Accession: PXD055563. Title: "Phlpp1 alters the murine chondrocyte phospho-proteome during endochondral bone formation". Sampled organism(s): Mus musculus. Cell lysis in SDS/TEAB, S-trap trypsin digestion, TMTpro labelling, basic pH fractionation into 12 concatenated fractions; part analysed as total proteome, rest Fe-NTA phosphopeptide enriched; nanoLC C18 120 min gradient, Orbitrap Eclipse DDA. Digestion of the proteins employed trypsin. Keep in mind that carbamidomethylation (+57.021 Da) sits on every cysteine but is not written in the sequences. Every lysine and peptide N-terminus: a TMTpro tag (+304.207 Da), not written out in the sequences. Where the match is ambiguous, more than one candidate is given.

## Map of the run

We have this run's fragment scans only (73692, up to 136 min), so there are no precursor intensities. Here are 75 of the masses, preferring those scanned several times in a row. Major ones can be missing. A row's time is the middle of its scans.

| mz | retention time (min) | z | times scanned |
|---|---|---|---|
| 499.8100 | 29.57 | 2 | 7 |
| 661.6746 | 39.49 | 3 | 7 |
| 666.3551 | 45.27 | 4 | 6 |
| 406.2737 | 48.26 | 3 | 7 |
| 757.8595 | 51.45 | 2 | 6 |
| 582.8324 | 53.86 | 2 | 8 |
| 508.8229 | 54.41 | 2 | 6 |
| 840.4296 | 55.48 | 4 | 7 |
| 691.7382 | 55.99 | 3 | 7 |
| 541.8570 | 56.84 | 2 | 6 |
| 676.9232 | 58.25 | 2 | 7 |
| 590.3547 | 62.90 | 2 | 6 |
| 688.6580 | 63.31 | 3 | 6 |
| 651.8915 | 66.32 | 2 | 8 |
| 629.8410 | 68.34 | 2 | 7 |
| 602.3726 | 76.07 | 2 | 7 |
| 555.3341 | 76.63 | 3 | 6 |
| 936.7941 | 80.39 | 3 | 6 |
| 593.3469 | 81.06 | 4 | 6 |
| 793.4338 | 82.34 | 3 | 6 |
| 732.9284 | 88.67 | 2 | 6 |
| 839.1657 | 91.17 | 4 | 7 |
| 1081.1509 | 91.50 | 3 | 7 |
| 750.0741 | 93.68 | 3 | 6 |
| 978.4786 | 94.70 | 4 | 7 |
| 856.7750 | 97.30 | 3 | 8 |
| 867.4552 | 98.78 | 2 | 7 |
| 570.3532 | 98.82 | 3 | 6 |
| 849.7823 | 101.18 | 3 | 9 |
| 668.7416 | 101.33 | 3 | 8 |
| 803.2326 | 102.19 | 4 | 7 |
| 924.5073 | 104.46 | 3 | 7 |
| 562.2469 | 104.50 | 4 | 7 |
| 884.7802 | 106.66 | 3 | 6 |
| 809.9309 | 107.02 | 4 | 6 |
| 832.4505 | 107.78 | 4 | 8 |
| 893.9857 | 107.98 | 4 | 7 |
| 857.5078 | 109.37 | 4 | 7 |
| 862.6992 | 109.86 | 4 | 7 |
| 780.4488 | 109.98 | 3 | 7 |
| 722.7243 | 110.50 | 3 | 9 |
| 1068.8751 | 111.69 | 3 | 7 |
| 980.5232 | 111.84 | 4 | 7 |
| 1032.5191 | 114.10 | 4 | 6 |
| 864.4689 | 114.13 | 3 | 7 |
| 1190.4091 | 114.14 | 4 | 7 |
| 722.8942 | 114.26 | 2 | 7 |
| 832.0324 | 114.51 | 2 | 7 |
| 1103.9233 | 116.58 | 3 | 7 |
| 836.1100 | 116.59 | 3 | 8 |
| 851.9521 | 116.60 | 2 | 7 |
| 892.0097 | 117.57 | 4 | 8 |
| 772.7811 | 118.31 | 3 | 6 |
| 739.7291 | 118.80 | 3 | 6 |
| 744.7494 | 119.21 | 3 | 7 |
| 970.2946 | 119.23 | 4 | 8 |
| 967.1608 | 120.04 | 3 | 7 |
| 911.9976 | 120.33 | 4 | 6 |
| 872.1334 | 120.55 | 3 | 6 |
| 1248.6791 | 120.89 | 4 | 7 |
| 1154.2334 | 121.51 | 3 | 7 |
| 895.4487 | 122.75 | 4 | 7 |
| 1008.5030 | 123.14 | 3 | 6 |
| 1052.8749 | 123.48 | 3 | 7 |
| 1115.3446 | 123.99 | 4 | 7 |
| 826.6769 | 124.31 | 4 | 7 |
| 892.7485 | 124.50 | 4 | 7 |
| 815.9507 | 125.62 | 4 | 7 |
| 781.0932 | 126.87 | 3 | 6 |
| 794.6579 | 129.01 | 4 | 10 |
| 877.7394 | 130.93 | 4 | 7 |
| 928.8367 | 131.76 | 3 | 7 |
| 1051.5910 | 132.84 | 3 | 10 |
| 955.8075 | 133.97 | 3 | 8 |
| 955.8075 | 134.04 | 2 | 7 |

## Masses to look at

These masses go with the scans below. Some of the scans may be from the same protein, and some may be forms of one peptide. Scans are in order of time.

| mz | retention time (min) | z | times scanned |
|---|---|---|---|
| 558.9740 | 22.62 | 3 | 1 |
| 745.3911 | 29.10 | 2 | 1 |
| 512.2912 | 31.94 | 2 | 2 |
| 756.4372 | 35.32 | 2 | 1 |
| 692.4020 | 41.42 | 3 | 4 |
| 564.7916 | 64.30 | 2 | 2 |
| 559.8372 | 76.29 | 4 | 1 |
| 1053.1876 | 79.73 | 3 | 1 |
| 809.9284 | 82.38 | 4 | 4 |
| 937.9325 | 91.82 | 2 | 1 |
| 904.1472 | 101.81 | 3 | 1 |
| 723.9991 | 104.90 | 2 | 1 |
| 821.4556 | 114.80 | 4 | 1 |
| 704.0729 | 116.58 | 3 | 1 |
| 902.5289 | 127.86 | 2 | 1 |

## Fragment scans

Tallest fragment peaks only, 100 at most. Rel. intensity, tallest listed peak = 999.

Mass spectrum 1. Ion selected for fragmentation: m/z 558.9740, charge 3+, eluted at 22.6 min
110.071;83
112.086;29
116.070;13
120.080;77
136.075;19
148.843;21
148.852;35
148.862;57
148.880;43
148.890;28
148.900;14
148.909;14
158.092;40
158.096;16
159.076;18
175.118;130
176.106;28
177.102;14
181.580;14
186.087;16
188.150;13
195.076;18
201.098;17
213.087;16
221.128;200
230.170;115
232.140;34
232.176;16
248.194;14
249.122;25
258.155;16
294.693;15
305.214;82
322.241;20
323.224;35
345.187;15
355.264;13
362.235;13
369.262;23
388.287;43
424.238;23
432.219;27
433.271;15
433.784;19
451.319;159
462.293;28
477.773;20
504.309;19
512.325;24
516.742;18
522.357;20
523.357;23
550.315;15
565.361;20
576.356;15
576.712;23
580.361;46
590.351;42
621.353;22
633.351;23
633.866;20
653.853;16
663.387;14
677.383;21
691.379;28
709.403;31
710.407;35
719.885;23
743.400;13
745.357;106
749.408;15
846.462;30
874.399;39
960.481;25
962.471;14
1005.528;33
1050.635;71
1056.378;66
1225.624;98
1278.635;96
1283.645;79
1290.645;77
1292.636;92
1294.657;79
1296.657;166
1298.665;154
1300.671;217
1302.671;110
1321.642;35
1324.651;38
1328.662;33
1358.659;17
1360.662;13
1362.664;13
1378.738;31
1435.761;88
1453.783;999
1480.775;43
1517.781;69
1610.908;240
Peaks accounted for: y1 +R (175.12), b1++ +K (369.26), b2++ +E (433.78), b3++ +G (462.29), b5++ +QQ (590.35), b6++ +S (633.87), b7++ +S (677.38), y1-NH3 (158.09), y2-CH4SO (258.16), y3-CH4SO (345.19), y4-CH4SO (432.22), y7-CH4SO (745.36), y8-CH4SO (874.40), imm. R-NH3 (112.09), whole tag (305.21)
Best candidate: KEGQQSSM(ox)R (0.90)

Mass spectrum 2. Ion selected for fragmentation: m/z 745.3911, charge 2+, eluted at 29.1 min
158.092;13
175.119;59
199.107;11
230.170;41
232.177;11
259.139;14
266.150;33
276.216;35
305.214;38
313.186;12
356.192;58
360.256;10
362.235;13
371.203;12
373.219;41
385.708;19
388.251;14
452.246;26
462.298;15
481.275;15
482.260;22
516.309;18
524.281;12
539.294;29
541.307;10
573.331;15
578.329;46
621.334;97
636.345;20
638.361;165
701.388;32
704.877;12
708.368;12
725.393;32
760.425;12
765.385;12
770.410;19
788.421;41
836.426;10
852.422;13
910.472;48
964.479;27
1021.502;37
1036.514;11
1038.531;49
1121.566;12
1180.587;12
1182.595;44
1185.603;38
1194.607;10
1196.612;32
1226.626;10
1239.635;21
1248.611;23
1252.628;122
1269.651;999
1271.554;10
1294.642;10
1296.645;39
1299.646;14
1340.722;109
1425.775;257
Peaks accounted for: y1 +R (175.12), y3 +PT (373.22), y5 +PA (541.31), y6 +P (638.36), y7 +S (725.39), y9 +GQ (910.47), y10 +Q (1038.53), b1 +M(ox) (452.25), b4 +QGQ (765.39), b5 +S (852.42), y1-NH3 (158.09), y2-NH3 (259.14), y3-NH3 (356.19), y5-NH3 (524.28), y6-NH3 (621.33), y7-NH3 (708.37), y8-NH3 (836.43), y10-NH3 (1021.50), b2-CH4SO (516.31), b3-CH4SO (573.33), b4-CH4SO (701.39), b5-CH4SO (788.42), b9-H2O (1196.61), PPA internal (266.15), whole tag (305.21)
Best candidate: M(ox)QGQSPPAPTR (0.99)

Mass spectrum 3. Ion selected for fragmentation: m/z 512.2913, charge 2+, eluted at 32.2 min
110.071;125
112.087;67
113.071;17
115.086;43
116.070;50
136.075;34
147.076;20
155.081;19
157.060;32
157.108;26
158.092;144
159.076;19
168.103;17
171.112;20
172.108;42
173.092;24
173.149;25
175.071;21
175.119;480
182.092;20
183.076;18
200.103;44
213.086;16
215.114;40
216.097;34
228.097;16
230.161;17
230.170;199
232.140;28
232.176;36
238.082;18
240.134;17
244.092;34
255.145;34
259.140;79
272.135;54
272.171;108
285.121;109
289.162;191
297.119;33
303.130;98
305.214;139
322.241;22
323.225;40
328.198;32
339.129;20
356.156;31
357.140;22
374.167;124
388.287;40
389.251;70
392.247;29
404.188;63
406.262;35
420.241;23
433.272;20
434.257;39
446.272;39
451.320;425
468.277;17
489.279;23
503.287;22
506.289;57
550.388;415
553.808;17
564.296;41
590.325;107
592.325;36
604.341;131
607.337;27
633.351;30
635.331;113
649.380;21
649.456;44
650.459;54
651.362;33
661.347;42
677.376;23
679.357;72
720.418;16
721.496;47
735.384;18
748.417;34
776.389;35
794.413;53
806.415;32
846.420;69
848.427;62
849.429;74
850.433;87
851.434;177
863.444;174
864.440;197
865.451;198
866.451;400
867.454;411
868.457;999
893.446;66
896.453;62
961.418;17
Peaks accounted for: y1 +R (175.12), y2 +G (232.14), y5 +GSL (489.28), y6 +T (590.33), b1 +E (434.26), b3 +TG (592.33), b4 +S (679.36), y1-H2O (157.11), y1-NH3 (158.09), y2-NH3 (215.11), y3-NH3 (328.20), b4-H2O (661.35), a1 (406.26), a4 (651.36), precursor-H2O++ (503.29), imm. R-NH3 (112.09), whole tag (305.21)
Best candidate: ETGSLGR (0.90)

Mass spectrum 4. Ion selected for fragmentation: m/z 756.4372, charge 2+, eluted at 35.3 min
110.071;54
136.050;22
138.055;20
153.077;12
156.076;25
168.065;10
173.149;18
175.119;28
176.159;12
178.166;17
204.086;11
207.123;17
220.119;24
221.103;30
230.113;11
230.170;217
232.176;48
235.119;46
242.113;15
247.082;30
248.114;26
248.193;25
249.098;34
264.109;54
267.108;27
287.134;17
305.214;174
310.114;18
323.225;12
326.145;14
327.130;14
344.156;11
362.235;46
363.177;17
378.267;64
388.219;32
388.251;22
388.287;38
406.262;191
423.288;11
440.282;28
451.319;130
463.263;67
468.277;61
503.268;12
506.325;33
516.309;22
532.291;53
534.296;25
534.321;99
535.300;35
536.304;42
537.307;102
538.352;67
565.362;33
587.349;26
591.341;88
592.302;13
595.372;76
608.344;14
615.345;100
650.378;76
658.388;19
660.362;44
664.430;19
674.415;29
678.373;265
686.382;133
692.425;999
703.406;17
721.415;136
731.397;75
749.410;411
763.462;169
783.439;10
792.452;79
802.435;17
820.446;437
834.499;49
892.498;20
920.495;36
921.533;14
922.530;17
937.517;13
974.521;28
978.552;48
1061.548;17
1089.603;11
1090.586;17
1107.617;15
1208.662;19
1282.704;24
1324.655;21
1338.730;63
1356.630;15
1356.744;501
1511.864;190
Peaks accounted for: y1 +K (451.32), y2 +S (538.35), y3 +G (595.37), y4 +P (692.43), y5 +A (763.46), y6 +A (834.50), y7 +S (921.53), y8 +G (978.55), b1 +T (406.26), b2 +Q (534.32), b3 +G (591.34), b4 +S (678.37), b5 +A (749.41), b6 +A (820.45), b8 +PG (974.52), b9 +S (1061.55), y4-H2O (674.42), b2-H2O (516.31), b4-H2O (660.36), b5-H2O (731.40), b6-H2O (802.44), a1 (378.27), a2 (506.33), a4 (650.38), a5 (721.42), a6 (792.45), precursor (1511.86), SAA internal (230.11), PGS internal (242.11), GSAA internal (287.13), QGSA internal (344.16), whole tag (305.21)
Best candidate: TQGSAAPGSK (0.99)

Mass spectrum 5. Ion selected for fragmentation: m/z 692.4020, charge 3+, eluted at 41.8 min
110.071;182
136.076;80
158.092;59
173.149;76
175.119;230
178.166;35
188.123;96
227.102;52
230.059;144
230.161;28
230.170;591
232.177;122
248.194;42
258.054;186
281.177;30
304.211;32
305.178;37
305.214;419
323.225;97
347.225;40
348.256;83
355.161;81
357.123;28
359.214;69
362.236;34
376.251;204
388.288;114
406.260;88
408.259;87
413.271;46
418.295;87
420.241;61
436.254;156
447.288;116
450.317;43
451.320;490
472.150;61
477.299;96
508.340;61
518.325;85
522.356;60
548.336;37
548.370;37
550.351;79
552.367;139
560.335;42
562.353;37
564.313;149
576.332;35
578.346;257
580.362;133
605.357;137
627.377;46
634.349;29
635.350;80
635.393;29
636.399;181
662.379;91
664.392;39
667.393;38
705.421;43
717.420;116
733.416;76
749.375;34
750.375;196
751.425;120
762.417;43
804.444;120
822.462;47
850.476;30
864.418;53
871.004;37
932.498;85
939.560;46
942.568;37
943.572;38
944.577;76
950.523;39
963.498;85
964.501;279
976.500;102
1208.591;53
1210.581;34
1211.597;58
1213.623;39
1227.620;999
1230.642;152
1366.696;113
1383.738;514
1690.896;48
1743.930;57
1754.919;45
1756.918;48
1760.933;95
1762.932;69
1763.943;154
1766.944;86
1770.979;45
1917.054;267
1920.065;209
Peaks accounted for: y1 +K (451.32), y2 +T (552.37), y3 +D (667.39), y4++ +K (550.35), y12++ (850.48), b1 +A (376.25), b2 +A (447.29), b3 +A (518.33), b4 +S (605.36), b5 +G (662.38), b6 +A (733.42), b9 +AGD (976.50), b11++ +KD (762.42), y6-H2O++ (627.38), a1 (348.26), a6 (705.42), whole tag (305.21)
Best candidate: AAASGAAGDKDTK (0.99)

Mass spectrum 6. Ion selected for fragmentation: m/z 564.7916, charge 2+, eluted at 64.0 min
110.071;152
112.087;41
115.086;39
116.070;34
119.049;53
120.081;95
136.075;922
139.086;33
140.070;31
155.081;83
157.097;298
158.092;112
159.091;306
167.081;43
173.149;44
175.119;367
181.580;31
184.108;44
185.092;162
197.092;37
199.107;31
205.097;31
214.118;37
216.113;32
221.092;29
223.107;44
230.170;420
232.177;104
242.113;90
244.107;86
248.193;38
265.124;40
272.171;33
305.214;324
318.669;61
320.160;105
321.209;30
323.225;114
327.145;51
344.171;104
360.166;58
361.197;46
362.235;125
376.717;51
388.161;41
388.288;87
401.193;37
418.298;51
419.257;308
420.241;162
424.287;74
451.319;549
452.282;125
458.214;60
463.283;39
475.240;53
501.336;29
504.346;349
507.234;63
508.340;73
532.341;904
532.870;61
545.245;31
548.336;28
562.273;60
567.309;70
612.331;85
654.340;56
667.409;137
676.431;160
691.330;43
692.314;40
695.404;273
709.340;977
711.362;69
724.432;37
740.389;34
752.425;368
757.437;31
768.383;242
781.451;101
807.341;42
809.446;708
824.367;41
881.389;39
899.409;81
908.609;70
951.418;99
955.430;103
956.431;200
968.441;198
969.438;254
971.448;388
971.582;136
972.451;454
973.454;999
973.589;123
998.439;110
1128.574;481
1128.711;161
Peaks accounted for: y1 +R (175.12), y2 +W (361.20), y4 +GG (475.24), y5 +S (562.27), y6 +F (709.34), b1 +D (420.24), b2 +F (567.31), b3 +S (654.34), b4 +G (711.36), b5 +G (768.38), y1-NH3 (158.09), y2-NH3 (344.17), y3-NH3 (401.19), y4-NH3 (458.21), y5-NH3 (545.25), y6-H2O (691.33), y6-NH3 (692.31), a5 (740.39), precursor (1128.57), imm. R-NH3 (112.09), imm. F (120.08), imm. W (159.09), whole tag (305.21)
Best candidate: DFSGGWR (0.99)

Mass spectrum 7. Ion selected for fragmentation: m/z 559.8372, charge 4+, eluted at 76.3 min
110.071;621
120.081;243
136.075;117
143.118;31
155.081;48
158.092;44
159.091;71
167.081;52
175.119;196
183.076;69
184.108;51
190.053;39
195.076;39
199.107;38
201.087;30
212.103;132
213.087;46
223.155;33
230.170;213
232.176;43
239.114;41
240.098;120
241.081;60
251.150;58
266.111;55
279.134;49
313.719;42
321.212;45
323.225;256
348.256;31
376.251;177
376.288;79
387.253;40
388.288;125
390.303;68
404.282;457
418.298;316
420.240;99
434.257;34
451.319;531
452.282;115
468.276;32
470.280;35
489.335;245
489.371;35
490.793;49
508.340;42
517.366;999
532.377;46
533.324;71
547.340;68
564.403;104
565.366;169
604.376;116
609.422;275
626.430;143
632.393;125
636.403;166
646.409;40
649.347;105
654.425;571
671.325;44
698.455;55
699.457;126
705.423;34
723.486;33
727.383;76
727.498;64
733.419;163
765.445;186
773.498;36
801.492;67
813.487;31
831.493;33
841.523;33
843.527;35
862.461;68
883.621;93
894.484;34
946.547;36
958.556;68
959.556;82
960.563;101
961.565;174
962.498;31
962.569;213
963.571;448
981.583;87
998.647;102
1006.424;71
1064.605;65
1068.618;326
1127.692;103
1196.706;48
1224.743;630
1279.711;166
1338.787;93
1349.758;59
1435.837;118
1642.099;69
Peaks accounted for: y1 +K (451.32), y2 +K (883.62), y3 +D (998.65), y4 +E (1127.69), y5 +P (1224.74), y6 +N (1338.79), y7 +P (1435.84), b1 +V (404.28), b2 +L (517.37), b3 +H (654.43), b4 +F (801.49), a1 (376.29), a2 (489.37), a3 (626.43), a4 (773.50), imm. H (110.07), imm. F (120.08)
Best candidate: VLHFPNPEDKK (0.99)

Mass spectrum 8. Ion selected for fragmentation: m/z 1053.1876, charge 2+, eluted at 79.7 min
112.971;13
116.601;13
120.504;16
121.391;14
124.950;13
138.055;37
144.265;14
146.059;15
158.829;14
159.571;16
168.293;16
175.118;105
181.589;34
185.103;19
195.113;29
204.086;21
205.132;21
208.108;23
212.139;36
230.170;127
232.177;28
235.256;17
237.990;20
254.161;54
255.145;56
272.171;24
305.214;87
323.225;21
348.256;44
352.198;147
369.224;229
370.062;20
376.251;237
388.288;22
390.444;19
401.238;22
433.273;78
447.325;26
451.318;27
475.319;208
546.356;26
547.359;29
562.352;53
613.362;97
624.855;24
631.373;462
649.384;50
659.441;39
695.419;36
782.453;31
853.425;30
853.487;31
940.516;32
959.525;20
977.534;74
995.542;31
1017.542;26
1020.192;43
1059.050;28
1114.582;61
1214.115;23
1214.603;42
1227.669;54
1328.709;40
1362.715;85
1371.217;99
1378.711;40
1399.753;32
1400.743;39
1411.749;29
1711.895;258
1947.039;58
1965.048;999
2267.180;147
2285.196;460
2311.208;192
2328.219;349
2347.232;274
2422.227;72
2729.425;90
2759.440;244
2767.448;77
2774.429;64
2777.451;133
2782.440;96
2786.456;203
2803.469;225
Peaks accounted for: no assignments
Best candidate: no confident match

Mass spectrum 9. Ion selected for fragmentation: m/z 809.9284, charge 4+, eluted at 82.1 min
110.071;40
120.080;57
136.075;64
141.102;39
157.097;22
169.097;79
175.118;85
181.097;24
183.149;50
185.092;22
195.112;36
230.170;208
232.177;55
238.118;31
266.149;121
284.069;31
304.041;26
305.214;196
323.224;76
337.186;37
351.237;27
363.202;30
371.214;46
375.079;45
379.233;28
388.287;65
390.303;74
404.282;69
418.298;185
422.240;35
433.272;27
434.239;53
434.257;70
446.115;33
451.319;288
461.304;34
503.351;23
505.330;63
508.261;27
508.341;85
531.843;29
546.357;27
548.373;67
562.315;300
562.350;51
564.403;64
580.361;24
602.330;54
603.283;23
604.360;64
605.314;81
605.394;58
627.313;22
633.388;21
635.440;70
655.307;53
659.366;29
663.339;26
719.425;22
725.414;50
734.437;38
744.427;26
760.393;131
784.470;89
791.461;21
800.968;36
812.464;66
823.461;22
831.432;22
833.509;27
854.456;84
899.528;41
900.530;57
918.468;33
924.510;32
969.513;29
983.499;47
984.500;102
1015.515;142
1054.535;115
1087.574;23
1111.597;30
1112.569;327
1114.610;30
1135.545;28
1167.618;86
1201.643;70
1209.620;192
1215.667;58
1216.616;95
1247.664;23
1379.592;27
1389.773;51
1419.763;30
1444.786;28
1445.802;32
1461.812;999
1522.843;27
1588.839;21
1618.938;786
Peaks accounted for: y1 +R (175.12), y6 (663.34), y7 +P (760.39), y8 +A (831.43), y9 +S (918.47), y10 +P (1015.52), y10++ (508.26), y11 +P (1112.57), y12 +P (1209.62), y12++ (605.31), y14 +PL (1419.76), b1 +E (434.26), b2 +Q (562.32), b3 +P (659.37), b6 +PPA (924.51), b7 +Y (1087.57), b8 +E (1216.62), PPA internal (266.15), PAPA internal (337.19), PPPA internal (363.20), PAPL internal (379.23), PPAPA internal (434.24), PPPAYE internal (655.31), imm. Y (136.08), whole tag (305.21)
Best candidate: EQPPPAYEPPAPAPAPLPPPSAPSVQSSR (0.99)

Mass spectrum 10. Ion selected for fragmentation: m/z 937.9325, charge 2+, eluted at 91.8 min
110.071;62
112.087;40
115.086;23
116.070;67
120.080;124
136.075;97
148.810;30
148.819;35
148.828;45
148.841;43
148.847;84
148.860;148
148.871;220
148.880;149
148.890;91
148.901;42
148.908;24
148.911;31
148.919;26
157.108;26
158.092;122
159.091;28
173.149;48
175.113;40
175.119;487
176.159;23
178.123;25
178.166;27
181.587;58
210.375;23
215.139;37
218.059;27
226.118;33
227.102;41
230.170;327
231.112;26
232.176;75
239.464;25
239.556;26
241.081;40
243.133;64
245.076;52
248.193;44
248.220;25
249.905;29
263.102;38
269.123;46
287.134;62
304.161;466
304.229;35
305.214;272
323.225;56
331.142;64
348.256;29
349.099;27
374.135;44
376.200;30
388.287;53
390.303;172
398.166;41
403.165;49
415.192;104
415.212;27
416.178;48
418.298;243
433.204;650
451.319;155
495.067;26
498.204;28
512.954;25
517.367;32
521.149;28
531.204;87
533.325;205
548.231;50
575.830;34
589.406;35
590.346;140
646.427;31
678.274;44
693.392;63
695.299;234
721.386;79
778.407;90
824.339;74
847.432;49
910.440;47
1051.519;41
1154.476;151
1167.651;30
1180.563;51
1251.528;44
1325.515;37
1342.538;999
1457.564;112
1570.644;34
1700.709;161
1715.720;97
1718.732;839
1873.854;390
Peaks accounted for: y1 +R (175.12), y2 +E (304.16), y3 +E (433.20), y4 +D (548.23), y5 +F (695.30), y6 +E (824.34), y9 +GCL (1154.48), y11 +GM (1342.54), y12 +D (1457.56), b1 +L (418.30), b2 +D (533.33), b3 +G (590.35), b4 +M (721.39), b5 +G (778.41), b7 +CL (1051.52), b8 +E (1180.56), y1-H2O (157.11), y1-NH3 (158.09), y2-NH3 (287.13), y3-H2O (415.19), y3-NH3 (416.18), y4-NH3 (531.20), y5-NH3 (678.27), y11-NH3 (1325.52), a1 (390.30), a4 (693.39), LE-CO internal (215.14), GC internal (218.06), LE internal (243.13), DE internal (245.08), FD internal (263.10), GCL internal (331.14), MGC internal (349.10), CLE internal (403.17), imm. R-NH3 (112.09), imm. F (120.08), whole tag (305.21)
Best candidate: LDGMGCLEFDEER (0.99)

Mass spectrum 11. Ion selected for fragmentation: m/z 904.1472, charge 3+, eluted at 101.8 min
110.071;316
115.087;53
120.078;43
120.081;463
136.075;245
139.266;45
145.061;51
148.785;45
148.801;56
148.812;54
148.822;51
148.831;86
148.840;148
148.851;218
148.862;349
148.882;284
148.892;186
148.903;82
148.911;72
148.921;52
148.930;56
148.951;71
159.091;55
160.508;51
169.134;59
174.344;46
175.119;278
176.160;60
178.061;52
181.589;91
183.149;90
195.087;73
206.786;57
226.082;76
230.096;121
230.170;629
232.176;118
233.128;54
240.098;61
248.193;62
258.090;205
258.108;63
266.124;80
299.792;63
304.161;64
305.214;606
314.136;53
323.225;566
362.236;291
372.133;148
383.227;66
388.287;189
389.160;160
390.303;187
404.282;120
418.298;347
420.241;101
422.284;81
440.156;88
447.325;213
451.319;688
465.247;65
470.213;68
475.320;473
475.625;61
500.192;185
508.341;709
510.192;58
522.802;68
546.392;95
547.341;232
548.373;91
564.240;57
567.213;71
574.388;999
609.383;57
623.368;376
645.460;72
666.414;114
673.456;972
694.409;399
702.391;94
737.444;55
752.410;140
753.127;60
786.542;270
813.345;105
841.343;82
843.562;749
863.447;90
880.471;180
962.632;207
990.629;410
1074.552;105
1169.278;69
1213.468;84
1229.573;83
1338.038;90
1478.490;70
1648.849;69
Peaks accounted for: y1 +K (451.32), y2 +G (508.34), y3 +N(deam) (623.37), y4 +E (752.41), y5 +Q (880.47), y7 +GH (1074.55), b1 +G (362.24), b2 +L (475.32), b3 +V (574.39), b4 +V (673.46), b5 +L (786.54), b6 +G (843.56), b7 +F (990.63), y5-NH3 (863.45), a2 (447.33), a3 (546.39), a4 (645.46), a7 (962.63), GH internal (195.09), PC-CO internal (230.10), QE-H2O internal (240.10), PC internal (258.09), QE internal (258.11), HQ internal (266.12), PCN internal (372.13), QFGH internal (470.21), PCNQ internal (500.19), HQEN(deam) internal (510.19), imm. H (110.07), imm. F (120.08), whole tag (305.21)
Best candidate: GLVVLGFPCNQFGHQEN(deam)GK (0.99)

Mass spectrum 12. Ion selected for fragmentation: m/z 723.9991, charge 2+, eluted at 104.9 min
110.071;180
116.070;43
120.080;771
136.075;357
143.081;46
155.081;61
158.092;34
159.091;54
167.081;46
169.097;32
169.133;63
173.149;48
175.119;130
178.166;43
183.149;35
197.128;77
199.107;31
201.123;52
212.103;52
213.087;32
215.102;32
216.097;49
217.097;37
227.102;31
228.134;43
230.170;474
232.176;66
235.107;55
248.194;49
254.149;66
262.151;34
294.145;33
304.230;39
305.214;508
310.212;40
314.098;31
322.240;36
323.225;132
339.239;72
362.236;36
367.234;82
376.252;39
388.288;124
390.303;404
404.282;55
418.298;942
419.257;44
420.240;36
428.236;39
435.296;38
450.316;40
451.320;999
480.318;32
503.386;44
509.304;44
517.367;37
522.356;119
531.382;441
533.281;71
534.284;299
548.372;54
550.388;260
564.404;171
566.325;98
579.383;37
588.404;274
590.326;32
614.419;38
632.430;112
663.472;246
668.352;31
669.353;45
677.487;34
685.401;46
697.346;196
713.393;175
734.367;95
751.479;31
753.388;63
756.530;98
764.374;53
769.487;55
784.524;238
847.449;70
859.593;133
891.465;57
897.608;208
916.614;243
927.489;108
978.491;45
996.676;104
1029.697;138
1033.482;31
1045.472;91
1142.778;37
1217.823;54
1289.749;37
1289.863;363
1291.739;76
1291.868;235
Peaks accounted for: y1 +K (451.32), y2 +V (550.39), y3 +L (663.47), y5 +PV (859.59), y6 +G (916.61), y7 +L (1029.70), b1 +L (418.30), b2 +L (531.38), b3 +G (588.40), b5 +PV (784.52), b6 +L (897.61), b7 +V (996.68), a1 (390.30), a2 (503.39), a5 (756.53), GPV internal (254.15), PVL internal (310.21), LGPV internal (367.23), whole tag (305.21)
Best candidate: LLGPVLVK (0.98)

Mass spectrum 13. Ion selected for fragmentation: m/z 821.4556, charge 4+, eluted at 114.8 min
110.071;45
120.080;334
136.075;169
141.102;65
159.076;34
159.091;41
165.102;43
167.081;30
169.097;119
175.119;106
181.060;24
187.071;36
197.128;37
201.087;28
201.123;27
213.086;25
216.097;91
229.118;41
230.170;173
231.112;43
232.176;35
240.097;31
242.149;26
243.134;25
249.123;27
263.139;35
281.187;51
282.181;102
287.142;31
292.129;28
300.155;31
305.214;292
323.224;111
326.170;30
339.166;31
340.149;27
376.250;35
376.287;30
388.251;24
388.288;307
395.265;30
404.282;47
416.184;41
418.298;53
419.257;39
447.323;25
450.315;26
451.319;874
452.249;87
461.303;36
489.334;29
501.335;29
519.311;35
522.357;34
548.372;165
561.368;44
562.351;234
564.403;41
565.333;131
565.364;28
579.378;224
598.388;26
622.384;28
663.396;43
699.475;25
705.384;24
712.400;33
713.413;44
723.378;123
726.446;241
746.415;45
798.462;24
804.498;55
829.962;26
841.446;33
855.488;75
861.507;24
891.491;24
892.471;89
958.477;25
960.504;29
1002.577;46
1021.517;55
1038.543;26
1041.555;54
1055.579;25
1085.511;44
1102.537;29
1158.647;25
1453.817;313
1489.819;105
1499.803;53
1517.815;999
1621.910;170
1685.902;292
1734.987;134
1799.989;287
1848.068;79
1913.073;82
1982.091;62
Peaks accounted for: y1 +K (451.32), y2 +Q (579.38), y3 +F (726.45), y4 +E (855.49), y6 +DA (1041.56), b1 +M(ox) (452.25), b2 +I (565.33), b3 +F (712.40), b4 +E (841.45), b6 +DE (1085.51), b7 +K (1517.82), b9 +PA (1685.90), y2-H2O (561.37), y2-NH3 (562.35), b2-CH4SO (501.34), b5-CH4SO (892.47), b6-CH4SO (1021.52), b7-CH4SO (1453.82), b7-H2O (1499.80), b9-CH4SO (1621.91), b10-CH4SO (1734.99), b10-NH3++ (891.49), b11-CH4SO (1848.07), b12-NH3 (1982.09), b13-NH3++ (1055.58), a7 (1489.82), PA-CO internal (141.10), DA-CO internal (159.08), PA internal (169.10), DA internal (187.07), AE internal (201.09), LS internal (201.12), SQ internal (216.10), ID internal (229.12), QI internal (242.15), PAL internal (282.18), IDA internal (300.16), PALL internal (395.27), imm. F (120.08), whole tag (305.21)
Best candidate: M(ox)IFEDEKPALLSQIDAEFQK as its M+2 isotope (0.99)

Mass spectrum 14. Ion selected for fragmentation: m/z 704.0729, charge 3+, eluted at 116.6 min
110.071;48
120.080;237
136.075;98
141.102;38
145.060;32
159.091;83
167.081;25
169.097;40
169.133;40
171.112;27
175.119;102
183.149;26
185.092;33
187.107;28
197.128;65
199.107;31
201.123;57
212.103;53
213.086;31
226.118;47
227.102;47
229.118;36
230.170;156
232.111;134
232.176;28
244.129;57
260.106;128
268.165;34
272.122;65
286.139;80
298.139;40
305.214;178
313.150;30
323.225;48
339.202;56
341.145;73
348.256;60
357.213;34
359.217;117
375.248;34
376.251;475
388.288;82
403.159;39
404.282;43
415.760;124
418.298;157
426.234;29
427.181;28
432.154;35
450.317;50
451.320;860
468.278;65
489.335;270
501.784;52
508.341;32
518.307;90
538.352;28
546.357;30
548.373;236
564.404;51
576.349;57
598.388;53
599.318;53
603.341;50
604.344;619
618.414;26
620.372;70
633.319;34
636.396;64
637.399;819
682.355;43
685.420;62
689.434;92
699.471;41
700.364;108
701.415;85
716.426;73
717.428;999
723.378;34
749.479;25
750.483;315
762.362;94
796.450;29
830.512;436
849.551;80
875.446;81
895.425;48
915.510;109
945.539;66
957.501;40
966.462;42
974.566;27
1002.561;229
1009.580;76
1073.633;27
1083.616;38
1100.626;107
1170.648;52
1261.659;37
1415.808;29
Peaks accounted for: y1 +K (451.32), y2 +W (637.40), y3 +I (750.48), y4 +V (849.55), y5 +C (1009.58), b1 +A (376.25), b3 +PM (604.34), b4 +I (717.43), b5 +L (830.51), b6 +N(deam) (945.54), b7 +G (1002.56), b9 +VC (1261.66), y2-NH3 (620.37), b8-H2O (1083.62), a1 (348.26), a3 (576.35), a4 (689.43), a7 (974.57), LN(deam)-CO internal (201.12), LN(deam) internal (229.12), VC-CO internal (232.11), VC internal (260.11), N(deam)GV internal (272.12), LN(deam)G internal (286.14), N(deam)GVC internal (432.15), imm. W (159.09), whole tag (305.21)
Best candidate: APMILN(deam)GVCVIWK (0.99)

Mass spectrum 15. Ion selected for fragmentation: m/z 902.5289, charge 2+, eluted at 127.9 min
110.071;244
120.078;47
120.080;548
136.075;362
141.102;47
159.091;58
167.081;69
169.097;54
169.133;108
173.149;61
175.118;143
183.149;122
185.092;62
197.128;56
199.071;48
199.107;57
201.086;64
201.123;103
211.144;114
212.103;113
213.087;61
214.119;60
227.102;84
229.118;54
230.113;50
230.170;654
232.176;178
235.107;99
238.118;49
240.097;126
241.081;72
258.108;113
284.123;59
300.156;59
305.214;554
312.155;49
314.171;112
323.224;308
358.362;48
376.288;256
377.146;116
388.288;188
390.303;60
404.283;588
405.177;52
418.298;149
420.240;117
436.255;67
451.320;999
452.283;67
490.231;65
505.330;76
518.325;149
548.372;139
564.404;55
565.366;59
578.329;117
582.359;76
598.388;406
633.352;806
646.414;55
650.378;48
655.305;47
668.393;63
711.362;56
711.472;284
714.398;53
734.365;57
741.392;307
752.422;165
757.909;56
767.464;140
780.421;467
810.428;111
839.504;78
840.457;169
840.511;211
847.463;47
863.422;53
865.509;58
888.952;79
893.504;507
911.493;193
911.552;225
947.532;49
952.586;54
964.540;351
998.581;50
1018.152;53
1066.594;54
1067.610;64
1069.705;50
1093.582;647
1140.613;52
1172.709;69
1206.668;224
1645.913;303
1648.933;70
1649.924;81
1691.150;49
Peaks accounted for: y1 +K (451.32), y2 +F (598.39), y3 +I (711.47), y4 +E (840.51), y5 +A (911.55), b1 +V (404.28), b2 +N (518.33), b3 +D (633.35), b4 +F (780.42), b5 +L (893.50), b6 +A (964.54), b7 +E (1093.58), b8 +I (1206.67), a1 (376.29), a4 (752.42), a5 (865.51), AE internal (201.09), LAE internal (314.17), NDF internal (377.15), NDFL internal (490.23), imm. F (120.08), whole tag (305.21)
Best candidate: VNDFLAEIFK (0.99)

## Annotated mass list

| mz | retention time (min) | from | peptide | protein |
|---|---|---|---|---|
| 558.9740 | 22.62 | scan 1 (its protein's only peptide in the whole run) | KEGQQSSM(ox)R | Arnt2 (or a close relative) (rests on one peptide) |
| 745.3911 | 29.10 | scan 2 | M(ox)QGQSPPAPTR | Ckap5 |
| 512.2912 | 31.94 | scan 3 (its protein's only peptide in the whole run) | ETGSLGR | Slc35a1 (rests on one peptide) |
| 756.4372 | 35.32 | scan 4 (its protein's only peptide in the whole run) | TQGSAAPGSK | Tmem41b (rests on one peptide) |
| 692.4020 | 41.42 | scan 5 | AAASGAAGDKDTK | Ckap5 |
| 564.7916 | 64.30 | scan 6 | DFSGGWR | Abcf2 |
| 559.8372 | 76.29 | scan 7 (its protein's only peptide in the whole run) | VLHFPNPEDKK | Rab3gap1 (rests on one peptide) |
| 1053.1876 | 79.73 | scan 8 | unassigned | - |
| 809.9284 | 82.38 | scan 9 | EQPPPAYEPPAPAPAPLPPPSAPSVQSSR | a variant or close relative of Scamp3 |
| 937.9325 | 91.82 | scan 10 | LDGMGCLEFDEER | Cbfb |
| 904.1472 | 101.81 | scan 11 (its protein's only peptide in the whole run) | GLVVLGFPCNQFGHQEN(deam)GK | Gpx1 (rests on one peptide) |
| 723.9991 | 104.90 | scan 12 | LLGPVLVK | Pfdn6 |
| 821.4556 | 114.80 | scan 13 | M(ox)IFEDEKPALLSQIDAEFQK as its M+2 isotope | Ckap5 |
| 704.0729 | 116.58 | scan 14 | APMILN(deam)GVCVIWK | Cbfb |
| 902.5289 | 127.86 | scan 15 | VNDFLAEIFK | Ckap5 |

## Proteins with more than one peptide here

- Scans 2, 5, 13 and 15: 4 peptides of Cytoskeleton-associated protein 5 (Ckap5, A2AGT5). These scans cover residues 521-533, 792-822 and 1829-1838 of its 2032 residues.
- Scans 10 and 14: 2 peptides of Core-binding factor subunit beta (Cbfb, Q08024). These scans cover residues 99-111 and 119-131 of its 187 residues.